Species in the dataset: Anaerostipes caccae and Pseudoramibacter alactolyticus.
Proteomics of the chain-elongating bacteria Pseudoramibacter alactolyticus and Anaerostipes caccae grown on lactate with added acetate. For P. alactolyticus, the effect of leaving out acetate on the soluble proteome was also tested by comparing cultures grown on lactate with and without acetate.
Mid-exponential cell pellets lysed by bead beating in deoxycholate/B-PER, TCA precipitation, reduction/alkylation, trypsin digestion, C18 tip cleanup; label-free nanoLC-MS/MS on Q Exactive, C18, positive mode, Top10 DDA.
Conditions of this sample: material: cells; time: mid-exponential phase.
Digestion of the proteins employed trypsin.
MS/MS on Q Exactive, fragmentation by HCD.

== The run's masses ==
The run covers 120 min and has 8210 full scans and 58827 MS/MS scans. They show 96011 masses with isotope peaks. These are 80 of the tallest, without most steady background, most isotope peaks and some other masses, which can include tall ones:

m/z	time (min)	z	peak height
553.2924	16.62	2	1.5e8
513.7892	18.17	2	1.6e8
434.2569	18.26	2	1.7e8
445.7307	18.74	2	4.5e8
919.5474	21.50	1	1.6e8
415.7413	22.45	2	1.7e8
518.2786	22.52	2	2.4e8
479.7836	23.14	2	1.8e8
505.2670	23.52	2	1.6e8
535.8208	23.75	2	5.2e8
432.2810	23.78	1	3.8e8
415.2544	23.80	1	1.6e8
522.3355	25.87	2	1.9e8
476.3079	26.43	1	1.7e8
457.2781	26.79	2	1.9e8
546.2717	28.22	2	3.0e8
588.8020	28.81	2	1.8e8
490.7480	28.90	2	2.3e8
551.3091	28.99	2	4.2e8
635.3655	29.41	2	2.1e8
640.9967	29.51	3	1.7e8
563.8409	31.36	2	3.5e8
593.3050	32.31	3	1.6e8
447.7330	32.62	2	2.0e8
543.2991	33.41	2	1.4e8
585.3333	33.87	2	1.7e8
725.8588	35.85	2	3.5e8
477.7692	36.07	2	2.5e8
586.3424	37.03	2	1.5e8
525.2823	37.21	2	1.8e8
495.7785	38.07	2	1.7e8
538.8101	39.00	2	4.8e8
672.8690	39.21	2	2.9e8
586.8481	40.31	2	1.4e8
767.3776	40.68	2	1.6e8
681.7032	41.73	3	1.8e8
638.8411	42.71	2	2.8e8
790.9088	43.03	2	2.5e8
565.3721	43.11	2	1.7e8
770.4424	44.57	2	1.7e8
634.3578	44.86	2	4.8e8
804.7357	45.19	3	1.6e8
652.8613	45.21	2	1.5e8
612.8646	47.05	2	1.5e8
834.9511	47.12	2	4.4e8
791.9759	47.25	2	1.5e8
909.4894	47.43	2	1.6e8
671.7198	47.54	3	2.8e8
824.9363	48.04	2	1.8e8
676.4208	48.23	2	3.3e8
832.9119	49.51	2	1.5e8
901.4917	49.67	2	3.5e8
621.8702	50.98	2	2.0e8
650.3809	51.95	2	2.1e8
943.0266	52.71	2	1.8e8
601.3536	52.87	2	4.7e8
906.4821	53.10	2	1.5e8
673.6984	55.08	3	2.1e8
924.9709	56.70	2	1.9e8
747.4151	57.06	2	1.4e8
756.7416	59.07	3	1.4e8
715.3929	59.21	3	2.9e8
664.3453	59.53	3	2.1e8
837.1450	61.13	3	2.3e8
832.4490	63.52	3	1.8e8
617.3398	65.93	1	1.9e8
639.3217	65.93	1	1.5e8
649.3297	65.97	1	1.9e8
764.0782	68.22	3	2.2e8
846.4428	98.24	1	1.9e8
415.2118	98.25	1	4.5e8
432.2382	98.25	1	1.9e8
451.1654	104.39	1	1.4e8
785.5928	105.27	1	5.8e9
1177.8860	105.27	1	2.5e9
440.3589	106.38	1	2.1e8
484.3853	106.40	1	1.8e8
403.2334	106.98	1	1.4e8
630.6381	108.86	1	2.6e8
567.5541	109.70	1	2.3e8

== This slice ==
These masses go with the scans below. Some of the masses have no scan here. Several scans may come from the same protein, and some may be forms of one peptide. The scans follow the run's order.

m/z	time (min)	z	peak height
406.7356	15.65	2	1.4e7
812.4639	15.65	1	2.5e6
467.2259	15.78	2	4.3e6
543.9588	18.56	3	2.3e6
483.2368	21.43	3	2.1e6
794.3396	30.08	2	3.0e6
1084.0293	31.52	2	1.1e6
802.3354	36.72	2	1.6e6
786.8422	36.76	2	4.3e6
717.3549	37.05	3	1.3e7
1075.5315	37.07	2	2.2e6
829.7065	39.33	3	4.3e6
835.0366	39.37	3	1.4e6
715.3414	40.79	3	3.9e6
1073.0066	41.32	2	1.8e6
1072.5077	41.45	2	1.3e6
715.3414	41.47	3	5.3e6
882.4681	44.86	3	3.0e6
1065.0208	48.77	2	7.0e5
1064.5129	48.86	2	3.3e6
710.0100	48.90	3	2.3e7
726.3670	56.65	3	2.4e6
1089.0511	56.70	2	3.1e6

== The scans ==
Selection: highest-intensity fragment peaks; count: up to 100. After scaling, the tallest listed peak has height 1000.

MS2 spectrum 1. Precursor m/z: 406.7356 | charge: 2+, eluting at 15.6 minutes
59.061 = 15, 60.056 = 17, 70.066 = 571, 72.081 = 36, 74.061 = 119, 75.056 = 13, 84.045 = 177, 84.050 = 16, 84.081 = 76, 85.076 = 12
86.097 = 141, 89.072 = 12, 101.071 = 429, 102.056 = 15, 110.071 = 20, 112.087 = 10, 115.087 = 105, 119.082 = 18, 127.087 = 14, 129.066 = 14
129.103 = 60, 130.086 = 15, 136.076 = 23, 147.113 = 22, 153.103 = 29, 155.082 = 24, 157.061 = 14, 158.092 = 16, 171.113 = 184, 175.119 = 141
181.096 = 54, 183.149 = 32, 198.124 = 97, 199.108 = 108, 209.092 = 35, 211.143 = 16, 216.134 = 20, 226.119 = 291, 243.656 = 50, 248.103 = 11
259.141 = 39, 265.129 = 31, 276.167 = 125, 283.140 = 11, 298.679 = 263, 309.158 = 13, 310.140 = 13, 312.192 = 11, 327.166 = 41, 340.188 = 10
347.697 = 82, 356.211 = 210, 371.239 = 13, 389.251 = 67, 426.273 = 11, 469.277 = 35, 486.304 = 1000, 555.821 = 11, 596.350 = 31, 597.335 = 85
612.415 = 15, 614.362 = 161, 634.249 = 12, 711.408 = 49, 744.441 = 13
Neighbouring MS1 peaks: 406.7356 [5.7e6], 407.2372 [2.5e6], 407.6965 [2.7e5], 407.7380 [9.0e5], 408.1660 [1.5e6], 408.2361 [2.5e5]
Assigned peaks: 175.119 y1 +R | 276.167 y2 +T | 389.251 y3 +I | 486.304 y4 +P | 243.656 y4^2 | 614.362 y5 +Q | 356.211 y6^2 +P | 199.108 b2 +TP | 327.166 b3 +Q | 158.092 y1-17 | 259.141 y2-17 | 371.239 y3-18 | 469.277 y4-17 | 596.350 y5-18 | 597.335 y5-17 | 298.679 y5-18^2 | 347.697 y6-17^2 | 181.096 b2-18 | 309.158 b3-18 | 310.140 b3-17 | 74.061 a1 | 171.113 a2 | 183.149 PI-28 internal | 198.124 PQ-28 internal | 211.143 PI internal | 226.119 PQ internal | 312.192 PIT internal | 70.066 immonium P | 84.045 immonium Q-17 | 86.097 immonium L/I | 101.071 immonium Q | 112.087 immonium R-17
Proposed peptide: TPQPITR
How sure: 0.99
Other candidates: none in contention
From: Pyruvate, phosphate dikinase (ppdK, B0MAG9, Anaerostipes caccae)

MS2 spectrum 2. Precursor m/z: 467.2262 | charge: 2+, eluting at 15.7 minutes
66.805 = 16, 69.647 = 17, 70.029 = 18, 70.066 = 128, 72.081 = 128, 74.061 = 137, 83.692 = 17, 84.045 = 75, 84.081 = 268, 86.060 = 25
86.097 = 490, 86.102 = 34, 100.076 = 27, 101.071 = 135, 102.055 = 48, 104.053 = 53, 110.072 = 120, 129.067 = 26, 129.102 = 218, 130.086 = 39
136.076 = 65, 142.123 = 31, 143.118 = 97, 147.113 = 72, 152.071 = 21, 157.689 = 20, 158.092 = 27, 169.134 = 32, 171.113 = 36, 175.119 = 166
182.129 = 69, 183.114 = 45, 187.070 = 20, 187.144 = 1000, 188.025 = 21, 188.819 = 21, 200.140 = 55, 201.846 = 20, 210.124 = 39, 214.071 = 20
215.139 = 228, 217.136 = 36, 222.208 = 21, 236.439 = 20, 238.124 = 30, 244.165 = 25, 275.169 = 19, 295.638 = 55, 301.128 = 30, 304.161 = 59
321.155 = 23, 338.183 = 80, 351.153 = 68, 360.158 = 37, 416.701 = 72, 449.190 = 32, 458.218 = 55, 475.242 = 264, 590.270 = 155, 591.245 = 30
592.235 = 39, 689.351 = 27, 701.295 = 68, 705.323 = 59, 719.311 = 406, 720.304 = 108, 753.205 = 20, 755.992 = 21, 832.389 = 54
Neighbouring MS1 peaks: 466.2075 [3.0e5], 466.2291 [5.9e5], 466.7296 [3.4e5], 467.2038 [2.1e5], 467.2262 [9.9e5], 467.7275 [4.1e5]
Assigned peaks: 175.119 y1 +R | 338.183 y2 +Y | 475.242 y3 +H | 590.270 y4 +D | 295.638 y4^2 | 719.311 y5 +E | 360.158 y5^2 | 832.389 y6 +L | 416.701 y6^2 | 215.139 b2 +TL | 158.092 y1-17 | 321.155 y2-17 | 701.295 y5-18 | 351.153 y5-18^2 | 74.061 a1 | 187.144 a2 | 458.218 parent-18^2 | 301.128 HY internal | 84.045 immonium E-18 | 86.097 immonium L/I | 102.055 immonium E | 110.072 immonium H | 136.076 immonium Y
Proposed peptide: TLEDHYR
How sure: 0.99
Other candidates: none in contention
From: Pyruvate, phosphate dikinase (ppdK, B0MAG9, Anaerostipes caccae)

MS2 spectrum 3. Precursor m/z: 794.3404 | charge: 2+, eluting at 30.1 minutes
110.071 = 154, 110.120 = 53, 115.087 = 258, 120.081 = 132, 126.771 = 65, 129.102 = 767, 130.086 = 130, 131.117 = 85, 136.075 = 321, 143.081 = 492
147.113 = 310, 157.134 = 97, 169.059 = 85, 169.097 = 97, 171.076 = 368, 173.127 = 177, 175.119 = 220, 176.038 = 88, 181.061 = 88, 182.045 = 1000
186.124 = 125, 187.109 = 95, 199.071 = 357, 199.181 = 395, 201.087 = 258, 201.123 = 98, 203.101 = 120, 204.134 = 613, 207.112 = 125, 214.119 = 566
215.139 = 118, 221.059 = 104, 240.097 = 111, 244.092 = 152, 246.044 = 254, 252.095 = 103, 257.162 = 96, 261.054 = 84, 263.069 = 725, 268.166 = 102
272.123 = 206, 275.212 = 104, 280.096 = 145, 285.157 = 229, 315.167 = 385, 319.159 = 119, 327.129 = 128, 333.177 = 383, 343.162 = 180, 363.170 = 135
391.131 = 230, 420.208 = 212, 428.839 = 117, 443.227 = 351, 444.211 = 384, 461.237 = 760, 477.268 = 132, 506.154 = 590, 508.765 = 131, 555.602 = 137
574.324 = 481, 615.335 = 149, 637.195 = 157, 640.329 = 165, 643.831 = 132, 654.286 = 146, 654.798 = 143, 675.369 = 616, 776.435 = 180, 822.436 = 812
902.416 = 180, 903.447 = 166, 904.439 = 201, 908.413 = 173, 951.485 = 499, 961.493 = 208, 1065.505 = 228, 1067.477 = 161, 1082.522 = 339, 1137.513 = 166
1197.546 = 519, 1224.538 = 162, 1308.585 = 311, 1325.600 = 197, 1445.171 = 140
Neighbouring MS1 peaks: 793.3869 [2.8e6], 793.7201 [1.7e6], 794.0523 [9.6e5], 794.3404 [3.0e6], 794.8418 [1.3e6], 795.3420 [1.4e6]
Assigned peaks: 147.113 y1 +K | 204.134 y2 +G | 333.177 y3 +E | 461.237 y4 +Q | 574.324 y5 +I | 675.369 y6 +T | 822.436 y7 +F | 951.485 y8 +E | 1082.522 y9 +M | 1197.546 y10 +D | 1325.600 y11 +Q | 263.069 b2 +DM(ox) | 391.131 b3 +Q | 506.154 b4 +D | 637.195 b5 +M | 129.102 y1-18 | 130.086 y1-17 | 186.124 y2-18 | 187.109 y2-17 | 315.167 y3-18 | 443.227 y4-18 | 444.211 y4-17 | 1065.505 y9-17 | 1308.585 y11-17 | 654.798 y11-17^2 | 199.071 b2-64 | 327.129 b3-64 | 215.139 TI internal | 244.092 QD internal | 120.081 immonium F
Proposed peptide: DM(ox)QDMEFTIQEGK
How sure: 0.99
Other candidates: none in contention
From: Pyruvate, phosphate dikinase (ppdK, B0MAG9, Anaerostipes caccae)

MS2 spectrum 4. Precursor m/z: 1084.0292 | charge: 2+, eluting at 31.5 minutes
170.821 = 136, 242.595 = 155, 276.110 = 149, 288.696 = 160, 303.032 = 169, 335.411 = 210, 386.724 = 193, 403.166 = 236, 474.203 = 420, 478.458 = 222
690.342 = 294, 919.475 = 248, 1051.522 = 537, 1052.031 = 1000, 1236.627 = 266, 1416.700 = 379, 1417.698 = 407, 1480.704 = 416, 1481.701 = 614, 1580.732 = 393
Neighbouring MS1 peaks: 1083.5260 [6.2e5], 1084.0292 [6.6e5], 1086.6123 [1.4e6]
Assigned peaks: 690.342 y6 | 919.475 y8 +TK | 1236.627 y11 +GM(ox)I | 1480.704 y13 +DE | 474.203 b4 | 1416.700 y13-64 | 1051.522 parent-64^2 | 403.166 C(cam)EL internal | 1052.031 parent-64^2 13C | 1417.698 y13-64 13C | 1481.701 y13 13C
Proposed peptide: IAC(cam)ELVDEGM(ox)ITKEEAVSR at M+1
How sure: 0.90
Other candidates: none in contention
From: Pyruvate, phosphate dikinase (ppdK, B0MAG9, Anaerostipes caccae)

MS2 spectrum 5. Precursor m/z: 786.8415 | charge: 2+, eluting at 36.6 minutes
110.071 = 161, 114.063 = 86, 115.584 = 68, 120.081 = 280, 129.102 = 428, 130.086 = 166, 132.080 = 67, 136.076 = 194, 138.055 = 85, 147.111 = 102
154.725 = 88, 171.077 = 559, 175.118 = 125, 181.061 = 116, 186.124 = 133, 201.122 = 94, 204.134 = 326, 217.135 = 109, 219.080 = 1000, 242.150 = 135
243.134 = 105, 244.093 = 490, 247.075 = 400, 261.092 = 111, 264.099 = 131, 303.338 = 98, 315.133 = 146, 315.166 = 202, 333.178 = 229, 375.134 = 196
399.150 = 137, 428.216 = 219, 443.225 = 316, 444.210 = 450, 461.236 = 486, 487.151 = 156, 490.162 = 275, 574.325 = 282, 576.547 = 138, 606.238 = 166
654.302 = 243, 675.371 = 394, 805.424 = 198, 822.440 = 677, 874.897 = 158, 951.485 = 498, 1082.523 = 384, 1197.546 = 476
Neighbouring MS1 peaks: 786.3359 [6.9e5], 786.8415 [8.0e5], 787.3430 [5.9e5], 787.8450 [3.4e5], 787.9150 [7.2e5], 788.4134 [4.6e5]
Assigned peaks: 147.111 y1 +K | 204.134 y2 +G | 333.178 y3 +E | 461.236 y4 +Q | 574.325 y5 +I | 675.371 y6 +T | 822.440 y7 +F | 951.485 y8 +E | 1082.523 y9 +M | 1197.546 y10 +D | 247.075 b2 +DM | 375.134 b3 +Q | 490.162 b4 +D | 129.102 y1-18 | 130.086 y1-17 | 186.124 y2-18 | 315.166 y3-18 | 443.225 y4-18 | 444.210 y4-17 | 654.302 y11-18^2 | 219.080 a2 | 242.150 IQ internal | 244.093 QD internal | 261.092 ME internal | 315.133 QEG internal | 428.216 IQEG internal | 120.081 immonium F
Proposed peptide: DMQDMEFTIQEGK at M+1
How sure: 0.99
Other candidates: none in contention
From: Pyruvate, phosphate dikinase (ppdK, B0MAG9, Anaerostipes caccae)

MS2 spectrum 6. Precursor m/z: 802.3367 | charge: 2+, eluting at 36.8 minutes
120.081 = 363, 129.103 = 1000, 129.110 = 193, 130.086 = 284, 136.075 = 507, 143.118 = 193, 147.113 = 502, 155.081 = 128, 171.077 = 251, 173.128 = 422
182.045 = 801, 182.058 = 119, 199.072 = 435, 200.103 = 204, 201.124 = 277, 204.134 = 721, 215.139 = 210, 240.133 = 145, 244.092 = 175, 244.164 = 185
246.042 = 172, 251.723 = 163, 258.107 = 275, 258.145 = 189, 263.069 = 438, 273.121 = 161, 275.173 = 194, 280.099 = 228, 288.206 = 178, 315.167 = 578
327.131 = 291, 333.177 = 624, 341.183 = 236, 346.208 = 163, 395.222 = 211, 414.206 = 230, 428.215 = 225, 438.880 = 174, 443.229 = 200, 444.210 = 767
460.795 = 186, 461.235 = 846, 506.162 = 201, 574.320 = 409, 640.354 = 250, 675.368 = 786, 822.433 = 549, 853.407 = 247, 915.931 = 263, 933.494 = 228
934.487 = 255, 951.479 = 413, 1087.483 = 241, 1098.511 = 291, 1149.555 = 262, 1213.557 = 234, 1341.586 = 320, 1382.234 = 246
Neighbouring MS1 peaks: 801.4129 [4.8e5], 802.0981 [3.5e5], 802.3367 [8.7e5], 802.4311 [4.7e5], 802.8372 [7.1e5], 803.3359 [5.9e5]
Relative to scan 3, the neutral mass is about 15.99 Da heavier. Shared peaks include that scan's y1, y2, y3, y4, y5, y6, y7 and y8. Shifted by that mass: that scan's y9 to 1098.511, y10 to 1213.557, y11 to 1341.586.
Assigned peaks: 147.113 y1 +K | 204.134 y2 +G | 333.177 y3 +E | 461.235 y4 +Q | 574.320 y5 +I | 675.368 y6 +T | 822.433 y7 +F | 951.479 y8 +E | 1098.511 y9 +M(ox) | 1213.557 y10 +D | 1341.586 y11 +Q | 263.069 b2 +DM(ox) | 506.162 b4 +QD | 129.103 y1-18 | 130.086 y1-17 | 315.167 y3-18 | 443.229 y4-18 | 444.210 y4-17 | 199.072 b2-64 | 327.131 b3-64 | 215.139 TI internal | 244.092 QD internal | 258.107 QE internal | 428.215 IQEG internal | 120.081 immonium F
Proposed peptide: DM(ox)QDM(ox)EFTIQEGK
How sure: 0.99
Other candidates: none in contention
From: Pyruvate, phosphate dikinase (ppdK, B0MAG9, Anaerostipes caccae)

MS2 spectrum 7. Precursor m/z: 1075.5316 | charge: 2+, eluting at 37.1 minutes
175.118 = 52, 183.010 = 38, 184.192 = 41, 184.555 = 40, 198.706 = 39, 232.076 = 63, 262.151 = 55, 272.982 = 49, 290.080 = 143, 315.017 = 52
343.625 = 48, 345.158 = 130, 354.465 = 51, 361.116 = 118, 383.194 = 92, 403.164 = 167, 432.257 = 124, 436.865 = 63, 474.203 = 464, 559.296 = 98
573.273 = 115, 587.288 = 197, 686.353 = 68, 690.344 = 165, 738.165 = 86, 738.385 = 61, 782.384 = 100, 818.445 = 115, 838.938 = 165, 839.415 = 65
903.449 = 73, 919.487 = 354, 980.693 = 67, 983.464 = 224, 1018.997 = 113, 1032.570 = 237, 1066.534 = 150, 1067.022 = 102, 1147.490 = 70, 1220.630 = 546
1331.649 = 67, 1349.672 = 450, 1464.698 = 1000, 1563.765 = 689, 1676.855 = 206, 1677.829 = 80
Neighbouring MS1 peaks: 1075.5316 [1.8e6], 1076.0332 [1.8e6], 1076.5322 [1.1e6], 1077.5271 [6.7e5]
Assigned peaks: 175.118 y1 +R | 262.151 y2 +S | 432.257 y4 +AV | 690.344 y6 +EE | 818.445 y7 +K | 919.487 y8 +T | 1032.570 y9 +I | 1220.630 y11 +GM | 1349.672 y12 +E | 1464.698 y13 +D | 1563.765 y14 +V | 782.384 y14^2 | 1676.855 y15 +L | 838.938 y15^2 | 903.449 y16^2 +E | 983.464 y17^2 +C(cam) | 1018.997 y18^2 +A | 345.158 b3 +IAC(cam) | 474.203 b4 +E | 587.288 b5 +L | 686.353 b6 +V | 1331.649 y12-18 | 1066.534 parent-18^2 | 1067.022 parent-17^2 | 232.076 AC(cam) internal | 290.080 C(cam)E internal | 361.116 AC(cam)E internal | 403.164 C(cam)EL internal
Proposed peptide: IAC(cam)ELVDEGMITKEEAVSR
How sure: 0.99
Other candidates: none in contention
From: Pyruvate, phosphate dikinase (ppdK, B0MAG9, Anaerostipes caccae)

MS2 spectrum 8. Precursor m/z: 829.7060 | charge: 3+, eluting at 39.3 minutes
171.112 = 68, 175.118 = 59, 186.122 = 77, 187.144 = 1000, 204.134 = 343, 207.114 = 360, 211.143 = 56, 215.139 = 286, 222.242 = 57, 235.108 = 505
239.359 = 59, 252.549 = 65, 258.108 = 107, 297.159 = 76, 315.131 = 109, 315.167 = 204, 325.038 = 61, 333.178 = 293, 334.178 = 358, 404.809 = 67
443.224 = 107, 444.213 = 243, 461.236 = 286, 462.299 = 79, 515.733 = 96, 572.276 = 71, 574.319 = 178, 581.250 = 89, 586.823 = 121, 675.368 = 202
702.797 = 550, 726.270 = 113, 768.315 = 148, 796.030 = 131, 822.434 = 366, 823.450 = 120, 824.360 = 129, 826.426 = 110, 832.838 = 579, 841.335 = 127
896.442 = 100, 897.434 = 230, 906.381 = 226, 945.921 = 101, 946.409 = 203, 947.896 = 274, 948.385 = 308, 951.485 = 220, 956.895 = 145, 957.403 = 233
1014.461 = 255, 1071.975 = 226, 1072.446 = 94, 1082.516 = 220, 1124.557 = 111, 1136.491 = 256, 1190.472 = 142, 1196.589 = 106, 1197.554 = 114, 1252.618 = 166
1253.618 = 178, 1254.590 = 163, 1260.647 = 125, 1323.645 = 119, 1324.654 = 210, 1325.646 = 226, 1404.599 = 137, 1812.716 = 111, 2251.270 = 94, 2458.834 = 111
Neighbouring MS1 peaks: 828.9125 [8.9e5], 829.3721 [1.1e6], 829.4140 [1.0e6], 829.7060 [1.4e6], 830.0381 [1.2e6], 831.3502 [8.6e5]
Assigned peaks: 204.134 y2 +GK | 333.178 y3 +E | 461.236 y4 +Q | 574.319 y5 +I | 675.368 y6 +T | 822.434 y7 +F | 951.485 y8 +E | 1082.516 y9 +M | 1197.554 y10 +D | 945.921 y15^2 | 1014.461 y16^2 +H | 1071.975 y17^2 +D | 1136.491 y18^2 +E | 215.139 b2 +TL | 515.733 b8^2 | 581.250 b9^2 +M | 1404.599 b11 +QD | 702.797 b11^2 | 768.315 b12^2 +M | 832.838 b13^2 +E | 906.381 b14^2 +F | 956.895 b15^2 +T | 186.122 y2-18 | 315.167 y3-18 | 443.224 y4-18 | 444.213 y4-17 | 897.434 b7-18 | 947.896 b15-18^2 | 948.385 b15-17^2 | 187.144 a2 | 258.108 QE internal | 315.131 QEG internal | 957.403 b15^2 13C
Proposed peptide: TLEDHYRDMQDMEFTIQEGK at M+1
How sure: 0.99
Other candidates: none in contention
From: Pyruvate, phosphate dikinase (ppdK, B0MAG9, Anaerostipes caccae)

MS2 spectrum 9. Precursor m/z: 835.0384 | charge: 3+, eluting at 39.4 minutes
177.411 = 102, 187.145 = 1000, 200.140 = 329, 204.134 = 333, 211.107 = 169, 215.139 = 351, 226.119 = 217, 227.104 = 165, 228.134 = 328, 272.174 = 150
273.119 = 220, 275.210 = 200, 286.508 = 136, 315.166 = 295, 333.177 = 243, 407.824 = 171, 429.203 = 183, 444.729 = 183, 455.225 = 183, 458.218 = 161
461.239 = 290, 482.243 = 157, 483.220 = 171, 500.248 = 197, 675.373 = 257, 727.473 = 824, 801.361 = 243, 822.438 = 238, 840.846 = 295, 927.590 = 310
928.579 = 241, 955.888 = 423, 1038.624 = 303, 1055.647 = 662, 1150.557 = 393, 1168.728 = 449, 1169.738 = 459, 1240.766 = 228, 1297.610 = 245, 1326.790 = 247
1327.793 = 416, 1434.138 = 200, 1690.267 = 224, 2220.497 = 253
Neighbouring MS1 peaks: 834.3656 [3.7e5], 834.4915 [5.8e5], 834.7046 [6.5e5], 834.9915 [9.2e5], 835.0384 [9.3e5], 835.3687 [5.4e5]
Assigned peaks: 204.134 y2 +GK | 333.177 y3 +E | 461.239 y4 +Q | 675.373 y6 +TI | 822.438 y7 +F | 215.139 b2 +TL | 458.218 b7^2 | 840.846 b13^2 | 315.166 y3-18 | 955.888 b15-18^2 | 187.145 a2
Proposed peptide: TLEDHYRDMQDM(ox)EFTIQEGK at M+1
How sure: 0.50
Other candidates: TLEDHYRDM(ox)QDMEFTIQEGK at M+1 (0.35)
From: Pyruvate, phosphate dikinase (ppdK, B0MAG9, Anaerostipes caccae)

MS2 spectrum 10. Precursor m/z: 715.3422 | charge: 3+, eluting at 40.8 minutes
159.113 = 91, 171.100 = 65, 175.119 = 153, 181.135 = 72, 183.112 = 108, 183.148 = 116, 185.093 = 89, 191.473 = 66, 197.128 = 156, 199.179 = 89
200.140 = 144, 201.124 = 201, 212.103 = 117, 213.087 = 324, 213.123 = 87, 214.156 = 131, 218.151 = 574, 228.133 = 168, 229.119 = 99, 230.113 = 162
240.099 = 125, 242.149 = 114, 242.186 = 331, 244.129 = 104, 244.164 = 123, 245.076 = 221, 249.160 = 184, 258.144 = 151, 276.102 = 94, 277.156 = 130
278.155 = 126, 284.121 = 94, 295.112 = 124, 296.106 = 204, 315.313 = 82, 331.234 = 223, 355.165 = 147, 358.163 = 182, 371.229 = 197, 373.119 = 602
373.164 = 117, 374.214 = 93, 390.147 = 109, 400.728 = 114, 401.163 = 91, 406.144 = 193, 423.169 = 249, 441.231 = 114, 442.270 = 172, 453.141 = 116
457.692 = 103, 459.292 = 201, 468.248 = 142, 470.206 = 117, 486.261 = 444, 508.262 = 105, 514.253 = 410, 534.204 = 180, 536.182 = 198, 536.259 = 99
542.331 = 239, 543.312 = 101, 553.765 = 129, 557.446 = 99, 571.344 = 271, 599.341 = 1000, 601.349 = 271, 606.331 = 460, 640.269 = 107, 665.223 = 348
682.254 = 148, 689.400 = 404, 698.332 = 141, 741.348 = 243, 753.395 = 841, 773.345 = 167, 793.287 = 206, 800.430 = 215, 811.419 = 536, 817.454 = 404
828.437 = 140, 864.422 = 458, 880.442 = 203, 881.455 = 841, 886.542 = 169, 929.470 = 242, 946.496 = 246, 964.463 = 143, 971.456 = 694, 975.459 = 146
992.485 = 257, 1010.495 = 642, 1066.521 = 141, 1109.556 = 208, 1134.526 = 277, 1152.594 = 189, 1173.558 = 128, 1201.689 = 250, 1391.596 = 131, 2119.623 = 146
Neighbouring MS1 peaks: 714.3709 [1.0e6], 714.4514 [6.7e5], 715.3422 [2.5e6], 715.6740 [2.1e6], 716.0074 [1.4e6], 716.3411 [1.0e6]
Assigned peaks: 218.151 y2 +AK | 331.234 y3 +I | 459.292 y4 +Q | 606.331 y5 +M(ox) | 753.395 y6 +F | 881.455 y7 +Q | 441.231 y7^2 | 1010.495 y8 +E | 1173.558 y9 +Y | 773.345 y12^2 +PDC(cam) | 242.186 b2 +LK | 371.229 b3 +E | 486.261 b4 +D | 599.341 b5 +L | 811.419 b7 +PD | 971.456 b8 +C(cam) | 1134.526 b9 +Y | 1391.596 b11 +EQ | 200.140 y2-18 | 201.124 y2-17 | 442.270 y4-17 | 542.331 y5-64 | 689.400 y6-64 | 817.454 y7-64 | 864.422 y7-17 | 946.496 y8-64 | 992.485 y8-18 | 1109.556 y9-64 | 468.248 b4-18 | 571.344 a5 | 185.093 PD-28 internal | 213.087 PD internal | 214.156 QI-28 internal | 229.119 DL internal | 242.149 QI internal | 245.076 ED internal | 258.144 KE internal | 276.102 M(ox)Q internal | 295.112 FM(ox) internal | 358.163 EDL internal | 373.119 PDC(cam) internal | 423.169 QFM(ox) internal | 453.141 C(cam)YE internal | 536.182 PDC(cam)Y internal | 665.223 PDC(cam)YE internal | 793.287 PDC(cam)YEQ internal
Proposed peptide: LKEDLPDC(cam)YEQFM(ox)QIAK
How sure: 0.99
Other candidates: none in contention
From: Pyruvate, phosphate dikinase (ppdK, B0MAG9, Anaerostipes caccae)

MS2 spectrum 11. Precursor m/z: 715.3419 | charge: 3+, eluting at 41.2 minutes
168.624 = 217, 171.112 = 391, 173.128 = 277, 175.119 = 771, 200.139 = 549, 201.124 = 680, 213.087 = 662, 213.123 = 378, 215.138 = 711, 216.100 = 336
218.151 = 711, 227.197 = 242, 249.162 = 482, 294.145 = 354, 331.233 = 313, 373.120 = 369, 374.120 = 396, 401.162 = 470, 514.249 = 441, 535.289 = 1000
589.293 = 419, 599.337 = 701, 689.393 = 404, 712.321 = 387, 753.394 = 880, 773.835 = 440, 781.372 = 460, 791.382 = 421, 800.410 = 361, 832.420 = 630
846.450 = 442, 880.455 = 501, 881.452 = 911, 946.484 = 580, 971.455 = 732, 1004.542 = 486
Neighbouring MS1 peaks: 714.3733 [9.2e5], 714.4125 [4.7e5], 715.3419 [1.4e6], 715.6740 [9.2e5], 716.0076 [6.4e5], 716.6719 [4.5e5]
Same precursor as scan 10 and at about the same time. Recurring here: scan 10's b5, b8, y2, y3, y6 and y7.
Assigned peaks: 218.151 y2 +AK | 331.233 y3 +I | 753.394 y6 +FM(ox)Q | 881.452 y7 +Q | 599.337 b5 | 971.455 b8 +PDC(cam) | 200.139 y2-18 | 201.124 y2-17 | 589.293 y5-17 | 689.393 y6-64 | 373.120 PDC(cam) internal
Proposed peptide: LKEDLPDC(cam)YEQFM(ox)QIAK
How sure: 0.90
Other candidates: none in contention
From: Pyruvate, phosphate dikinase (ppdK, B0MAG9, Anaerostipes caccae)

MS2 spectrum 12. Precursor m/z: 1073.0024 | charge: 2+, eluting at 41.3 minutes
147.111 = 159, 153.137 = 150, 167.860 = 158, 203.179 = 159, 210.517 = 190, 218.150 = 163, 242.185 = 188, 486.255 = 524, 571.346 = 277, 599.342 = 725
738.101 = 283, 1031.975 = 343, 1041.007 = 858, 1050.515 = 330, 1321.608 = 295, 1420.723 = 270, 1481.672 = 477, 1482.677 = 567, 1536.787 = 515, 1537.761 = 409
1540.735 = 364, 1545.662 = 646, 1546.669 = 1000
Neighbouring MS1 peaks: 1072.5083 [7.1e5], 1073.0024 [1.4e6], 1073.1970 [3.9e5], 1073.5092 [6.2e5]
Assigned peaks: 147.111 y1 +K | 218.150 y2 +A | 1545.662 y12 | 242.185 b2 +LK | 486.255 b4 +ED | 599.342 b5 +L | 1481.672 y12-64 | 571.346 a5 | 1482.677 y12-64 13C | 1546.669 y12 13C
Proposed peptide: LKEDLPDC(cam)YEQFM(ox)QIAK at M+1
How sure: 0.45
Other candidates: LKEDLPDC(cam)YEQFM(ox)Q(deam)IAK (0.20); LKEDLPDC(cam)YEQ(deam)FM(ox)QIAK (0.15)
From: Pyruvate, phosphate dikinase (ppdK, B0MAG9, Anaerostipes caccae)

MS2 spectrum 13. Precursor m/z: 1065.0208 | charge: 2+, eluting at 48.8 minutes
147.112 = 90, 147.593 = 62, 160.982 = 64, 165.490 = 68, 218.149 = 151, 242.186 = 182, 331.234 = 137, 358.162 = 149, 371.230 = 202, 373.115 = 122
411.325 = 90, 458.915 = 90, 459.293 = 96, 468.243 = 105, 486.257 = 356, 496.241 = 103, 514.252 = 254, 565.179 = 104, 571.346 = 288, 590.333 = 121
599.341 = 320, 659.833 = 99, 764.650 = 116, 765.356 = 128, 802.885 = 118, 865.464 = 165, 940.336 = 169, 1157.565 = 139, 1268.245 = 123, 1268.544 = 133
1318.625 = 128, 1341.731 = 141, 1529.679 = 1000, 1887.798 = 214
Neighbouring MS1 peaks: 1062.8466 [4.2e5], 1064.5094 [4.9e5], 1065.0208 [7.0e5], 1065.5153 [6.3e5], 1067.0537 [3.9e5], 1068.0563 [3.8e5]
Assigned peaks: 147.112 y1 +K | 218.149 y2 +A | 331.234 y3 +I | 459.293 y4 +Q | 590.333 y5 +M | 865.464 y7 +QF | 1157.565 y9 +YE | 1529.679 y12 +PDC(cam) | 242.186 b2 +LK | 371.230 b3 +E | 486.257 b4 +D | 599.341 b5 +L | 468.243 b4-18 | 571.346 a5 | 358.162 EDL internal | 373.115 PDC(cam) internal
Proposed peptide: LKEDLPDC(cam)YEQFMQIAK at M+1
How sure: 0.90
Other candidates: none in contention
From: Pyruvate, phosphate dikinase (ppdK, B0MAG9, Anaerostipes caccae)

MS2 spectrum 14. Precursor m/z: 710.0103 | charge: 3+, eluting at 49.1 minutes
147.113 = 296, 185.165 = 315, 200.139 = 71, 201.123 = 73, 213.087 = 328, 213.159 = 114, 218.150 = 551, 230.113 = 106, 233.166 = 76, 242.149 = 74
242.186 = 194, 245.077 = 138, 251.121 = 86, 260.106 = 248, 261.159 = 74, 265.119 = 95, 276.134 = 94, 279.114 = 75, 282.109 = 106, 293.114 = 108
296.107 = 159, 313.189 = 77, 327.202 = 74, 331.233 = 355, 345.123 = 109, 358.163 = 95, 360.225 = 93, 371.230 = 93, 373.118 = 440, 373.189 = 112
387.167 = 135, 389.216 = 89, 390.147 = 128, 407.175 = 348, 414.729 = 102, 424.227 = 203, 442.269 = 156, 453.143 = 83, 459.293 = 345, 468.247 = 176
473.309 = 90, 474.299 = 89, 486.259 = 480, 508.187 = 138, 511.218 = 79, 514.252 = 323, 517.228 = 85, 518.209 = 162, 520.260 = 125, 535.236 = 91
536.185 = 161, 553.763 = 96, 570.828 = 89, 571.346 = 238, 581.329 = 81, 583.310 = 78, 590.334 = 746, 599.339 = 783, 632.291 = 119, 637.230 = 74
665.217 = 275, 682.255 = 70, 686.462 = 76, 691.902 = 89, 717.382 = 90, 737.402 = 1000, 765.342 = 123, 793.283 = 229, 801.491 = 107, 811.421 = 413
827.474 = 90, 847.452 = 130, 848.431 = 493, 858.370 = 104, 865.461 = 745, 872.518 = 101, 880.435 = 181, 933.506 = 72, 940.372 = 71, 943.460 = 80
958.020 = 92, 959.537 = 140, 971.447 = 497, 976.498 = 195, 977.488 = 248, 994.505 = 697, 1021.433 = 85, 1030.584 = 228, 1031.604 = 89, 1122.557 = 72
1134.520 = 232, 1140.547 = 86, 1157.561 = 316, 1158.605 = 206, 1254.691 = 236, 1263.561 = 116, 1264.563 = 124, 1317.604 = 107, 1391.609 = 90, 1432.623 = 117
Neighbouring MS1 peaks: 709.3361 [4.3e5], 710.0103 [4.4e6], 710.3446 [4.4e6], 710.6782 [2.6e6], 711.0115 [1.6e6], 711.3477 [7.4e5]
Against scan 11, the neutral mass is about 15.99 Da lighter. The peaks in common include scan 11's b5, b8, y2 and y3. Shifted by that mass: that scan's y6 to 737.402, y7 to 865.461.
Assigned peaks: 147.113 y1 +K | 218.150 y2 +A | 331.233 y3 +I | 459.293 y4 +Q | 590.334 y5 +M | 737.402 y6 +F | 865.461 y7 +Q | 994.505 y8 +E | 1157.561 y9 +Y | 1317.604 y10 +C(cam) | 1432.623 y11 +D | 765.342 y12^2 +P | 242.186 b2 +LK | 371.230 b3 +E | 486.259 b4 +D | 599.339 b5 +L | 811.421 b7 +PD | 971.447 b8 +C(cam) | 1134.520 b9 +Y | 1263.561 b10 +E | 632.291 b10^2 | 1391.609 b11 +Q | 200.139 y2-18 | 201.123 y2-17 | 442.269 y4-17 | 848.431 y7-17 | 976.498 y8-18 | 977.488 y8-17 | 1140.547 y9-17 | 468.247 b4-18 | 581.329 b5-18 | 571.346 a5 | 943.460 a8 | 213.087 PD internal | 242.149 QI internal | 245.077 ED internal | 251.121 FM-28 internal | 260.106 MQ internal | 265.119 YE-28 internal | 276.134 QF internal | 279.114 FM internal | 293.114 YE internal | 313.189 QIA internal | 358.163 EDL internal | 373.118 PDC(cam) internal | 373.189 MQI internal | 407.175 QFM internal | 453.143 C(cam)YE internal | 520.260 FMQI internal | 535.236 QFMQ internal | 536.185 PDC(cam)Y internal | 793.283 PDC(cam)YEQ internal | 1264.563 b10 13C
Proposed peptide: LKEDLPDC(cam)YEQFMQIAK
How sure: 0.99
Other candidates: none in contention
From: Pyruvate, phosphate dikinase (ppdK, B0MAG9, Anaerostipes caccae)
Probably mixed in: VINM(ox)ATVKPLDDELVIAAAK, 3+, precursor 709.73. Ions: 213.159 b2 | 327.202 b3 | 360.225 y4 | 473.309 y5 | 1254.691 y12

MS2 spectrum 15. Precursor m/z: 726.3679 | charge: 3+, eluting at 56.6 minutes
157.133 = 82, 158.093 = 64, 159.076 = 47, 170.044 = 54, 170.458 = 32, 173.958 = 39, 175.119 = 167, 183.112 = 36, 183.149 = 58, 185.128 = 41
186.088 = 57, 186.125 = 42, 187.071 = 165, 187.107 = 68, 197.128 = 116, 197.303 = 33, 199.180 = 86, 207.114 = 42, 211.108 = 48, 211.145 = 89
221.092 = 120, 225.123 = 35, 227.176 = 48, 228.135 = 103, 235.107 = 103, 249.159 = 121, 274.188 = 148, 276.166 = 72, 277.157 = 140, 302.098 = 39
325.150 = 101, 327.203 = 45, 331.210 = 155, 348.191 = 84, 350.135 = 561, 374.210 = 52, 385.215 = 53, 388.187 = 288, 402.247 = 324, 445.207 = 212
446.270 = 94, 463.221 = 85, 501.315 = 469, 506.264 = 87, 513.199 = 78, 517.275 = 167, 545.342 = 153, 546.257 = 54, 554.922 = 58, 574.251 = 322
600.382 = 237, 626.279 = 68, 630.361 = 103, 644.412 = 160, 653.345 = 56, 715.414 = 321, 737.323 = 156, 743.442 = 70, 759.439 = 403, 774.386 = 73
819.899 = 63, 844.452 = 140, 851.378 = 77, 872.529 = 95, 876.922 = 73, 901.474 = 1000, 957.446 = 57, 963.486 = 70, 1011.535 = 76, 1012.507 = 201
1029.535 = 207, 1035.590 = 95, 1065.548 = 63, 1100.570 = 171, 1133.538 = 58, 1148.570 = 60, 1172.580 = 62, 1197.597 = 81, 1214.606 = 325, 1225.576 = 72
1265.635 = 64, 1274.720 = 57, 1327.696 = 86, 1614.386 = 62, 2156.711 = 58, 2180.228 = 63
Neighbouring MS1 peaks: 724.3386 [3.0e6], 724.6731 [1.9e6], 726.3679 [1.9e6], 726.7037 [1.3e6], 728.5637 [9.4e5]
Assigned peaks: 175.119 y1 +R | 274.188 y2 +V | 331.210 y3 +G | 402.247 y4 +A | 501.315 y5 +V | 600.382 y6 +V | 715.414 y7 +D | 844.452 y8 +E | 901.474 y9 +G | 1029.535 y10 +Q | 1100.570 y11 +A | 1214.606 y12 +N | 1327.696 y13 +I | 225.123 b2 +(pyro)-QI | 388.187 b3 +Y | 445.207 b4 +G | 574.251 b5 +E | 963.486 b8 +YLI | 1148.570 b10 +NA | 158.093 y1-17 | 385.215 y4-17 | 1012.507 y10-17 | 506.264 y10-18^2 | 1197.597 y12-17 | 207.114 b2-18 | 197.128 a2 | 546.257 a5 | 159.076 GE-28 internal | 186.088 NA internal | 187.071 GE internal | 199.180 LI-28 internal | 221.092 YG internal | 227.176 LI internal | 228.135 IN internal | 249.159 IY-28 internal | 277.157 IY internal | 302.098 GED internal | 327.203 VVAG internal | 350.135 YGE internal | 463.221 IYGE internal | 513.199 YGEY internal
Proposed peptide: (pyro)-QIYGEYLINAQGEDVVAGVR
How sure: 0.99
Other candidates: none in contention
From: Pyruvate, phosphate dikinase (ppdK, B0MAG9, Anaerostipes caccae)

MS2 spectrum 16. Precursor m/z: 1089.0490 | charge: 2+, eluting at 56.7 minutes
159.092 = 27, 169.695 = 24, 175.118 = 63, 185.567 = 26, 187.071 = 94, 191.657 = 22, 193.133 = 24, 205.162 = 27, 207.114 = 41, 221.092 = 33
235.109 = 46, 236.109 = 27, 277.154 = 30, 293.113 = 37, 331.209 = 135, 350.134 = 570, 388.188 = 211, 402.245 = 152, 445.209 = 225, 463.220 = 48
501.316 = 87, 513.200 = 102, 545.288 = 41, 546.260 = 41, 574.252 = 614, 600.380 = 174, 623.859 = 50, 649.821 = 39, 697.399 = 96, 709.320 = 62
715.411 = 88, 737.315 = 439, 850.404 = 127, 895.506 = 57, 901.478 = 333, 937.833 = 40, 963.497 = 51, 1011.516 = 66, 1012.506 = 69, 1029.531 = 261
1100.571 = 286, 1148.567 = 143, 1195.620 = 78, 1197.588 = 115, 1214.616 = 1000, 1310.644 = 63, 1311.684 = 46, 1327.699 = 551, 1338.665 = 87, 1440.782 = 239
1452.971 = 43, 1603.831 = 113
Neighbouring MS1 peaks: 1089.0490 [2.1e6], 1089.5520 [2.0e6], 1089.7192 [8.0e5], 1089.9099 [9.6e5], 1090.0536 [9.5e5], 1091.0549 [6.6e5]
Same neutral mass as scan 15, at another charge and at about the same time. Recurring here: that scan's y5, y6, y7, y9, y10, y11, y12 and y13.
Assigned peaks: 175.118 y1 +R | 331.209 y3 +GV | 402.245 y4 +A | 501.316 y5 +V | 600.380 y6 +V | 715.411 y7 +D | 901.478 y9 +GE | 1029.531 y10 +Q | 1100.571 y11 +A | 1214.616 y12 +N | 1327.699 y13 +I | 1440.782 y14 +L | 1603.831 y15 +Y | 388.188 b3 +(pyro)-QIY | 445.209 b4 +G | 574.252 b5 +E | 737.315 b6 +Y | 850.404 b7 +L | 1148.567 b10 +INA | 697.399 y7-18 | 1011.516 y10-18 | 1012.506 y10-17 | 1197.588 y12-17 | 207.114 b2-18 | 546.260 a5 | 709.320 a6 | 187.071 GE internal | 221.092 YG internal | 277.154 IY internal | 293.113 EY internal | 350.134 YGE internal | 463.220 IYGE internal | 513.200 YGEY internal
Proposed peptide: (pyro)-QIYGEYLINAQGEDVVAGVR
How sure: 0.99
Other candidates: none in contention
From: Pyruvate, phosphate dikinase (ppdK, B0MAG9, Anaerostipes caccae)

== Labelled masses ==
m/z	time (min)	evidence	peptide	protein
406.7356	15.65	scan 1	TPQPITR	ppdK
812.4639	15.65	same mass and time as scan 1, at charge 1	TPQPITR	ppdK
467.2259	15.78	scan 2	TLEDHYR	ppdK
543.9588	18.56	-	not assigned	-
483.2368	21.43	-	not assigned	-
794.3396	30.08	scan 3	DM(ox)QDMEFTIQEGK	ppdK
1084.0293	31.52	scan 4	IAC(cam)ELVDEGM(ox)ITKEEAVSR at M+1	ppdK
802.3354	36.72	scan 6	DM(ox)QDM(ox)EFTIQEGK	ppdK
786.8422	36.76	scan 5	DMQDMEFTIQEGK at M+1	ppdK
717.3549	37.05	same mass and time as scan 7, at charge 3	IAC(cam)ELVDEGMITKEEAVSR	ppdK
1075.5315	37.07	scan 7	IAC(cam)ELVDEGMITKEEAVSR	ppdK
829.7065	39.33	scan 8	TLEDHYRDMQDMEFTIQEGK at M+1	ppdK
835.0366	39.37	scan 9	TLEDHYRDMQDM(ox)EFTIQEGK at M+1 (site uncertain)	ppdK
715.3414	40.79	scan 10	LKEDLPDC(cam)YEQFM(ox)QIAK	ppdK
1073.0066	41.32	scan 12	LKEDLPDC(cam)YEQFM(ox)QIAK at M+1 (uncertain)	ppdK
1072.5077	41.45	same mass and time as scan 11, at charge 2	LKEDLPDC(cam)YEQFM(ox)QIAK	ppdK
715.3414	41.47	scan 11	LKEDLPDC(cam)YEQFM(ox)QIAK	ppdK
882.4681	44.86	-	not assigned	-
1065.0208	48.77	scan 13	LKEDLPDC(cam)YEQFMQIAK at M+1	ppdK
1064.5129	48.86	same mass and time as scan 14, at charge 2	LKEDLPDC(cam)YEQFMQIAK	ppdK
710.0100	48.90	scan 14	LKEDLPDC(cam)YEQFMQIAK	ppdK
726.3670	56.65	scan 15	(pyro)-QIYGEYLINAQGEDVVAGVR	ppdK
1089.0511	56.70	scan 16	(pyro)-QIYGEYLINAQGEDVVAGVR	ppdK

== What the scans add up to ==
- Scans 1, 2, 3, 4, 5, 6, 7, 8, 9, 10, 11, 12, 13, 14, 15 and 16: 7 peptides of Pyruvate, phosphate dikinase (ppdK, B0MAG9, Anaerostipes caccae). These scans cover residues 267-330 and 349-367 of its 874 residues.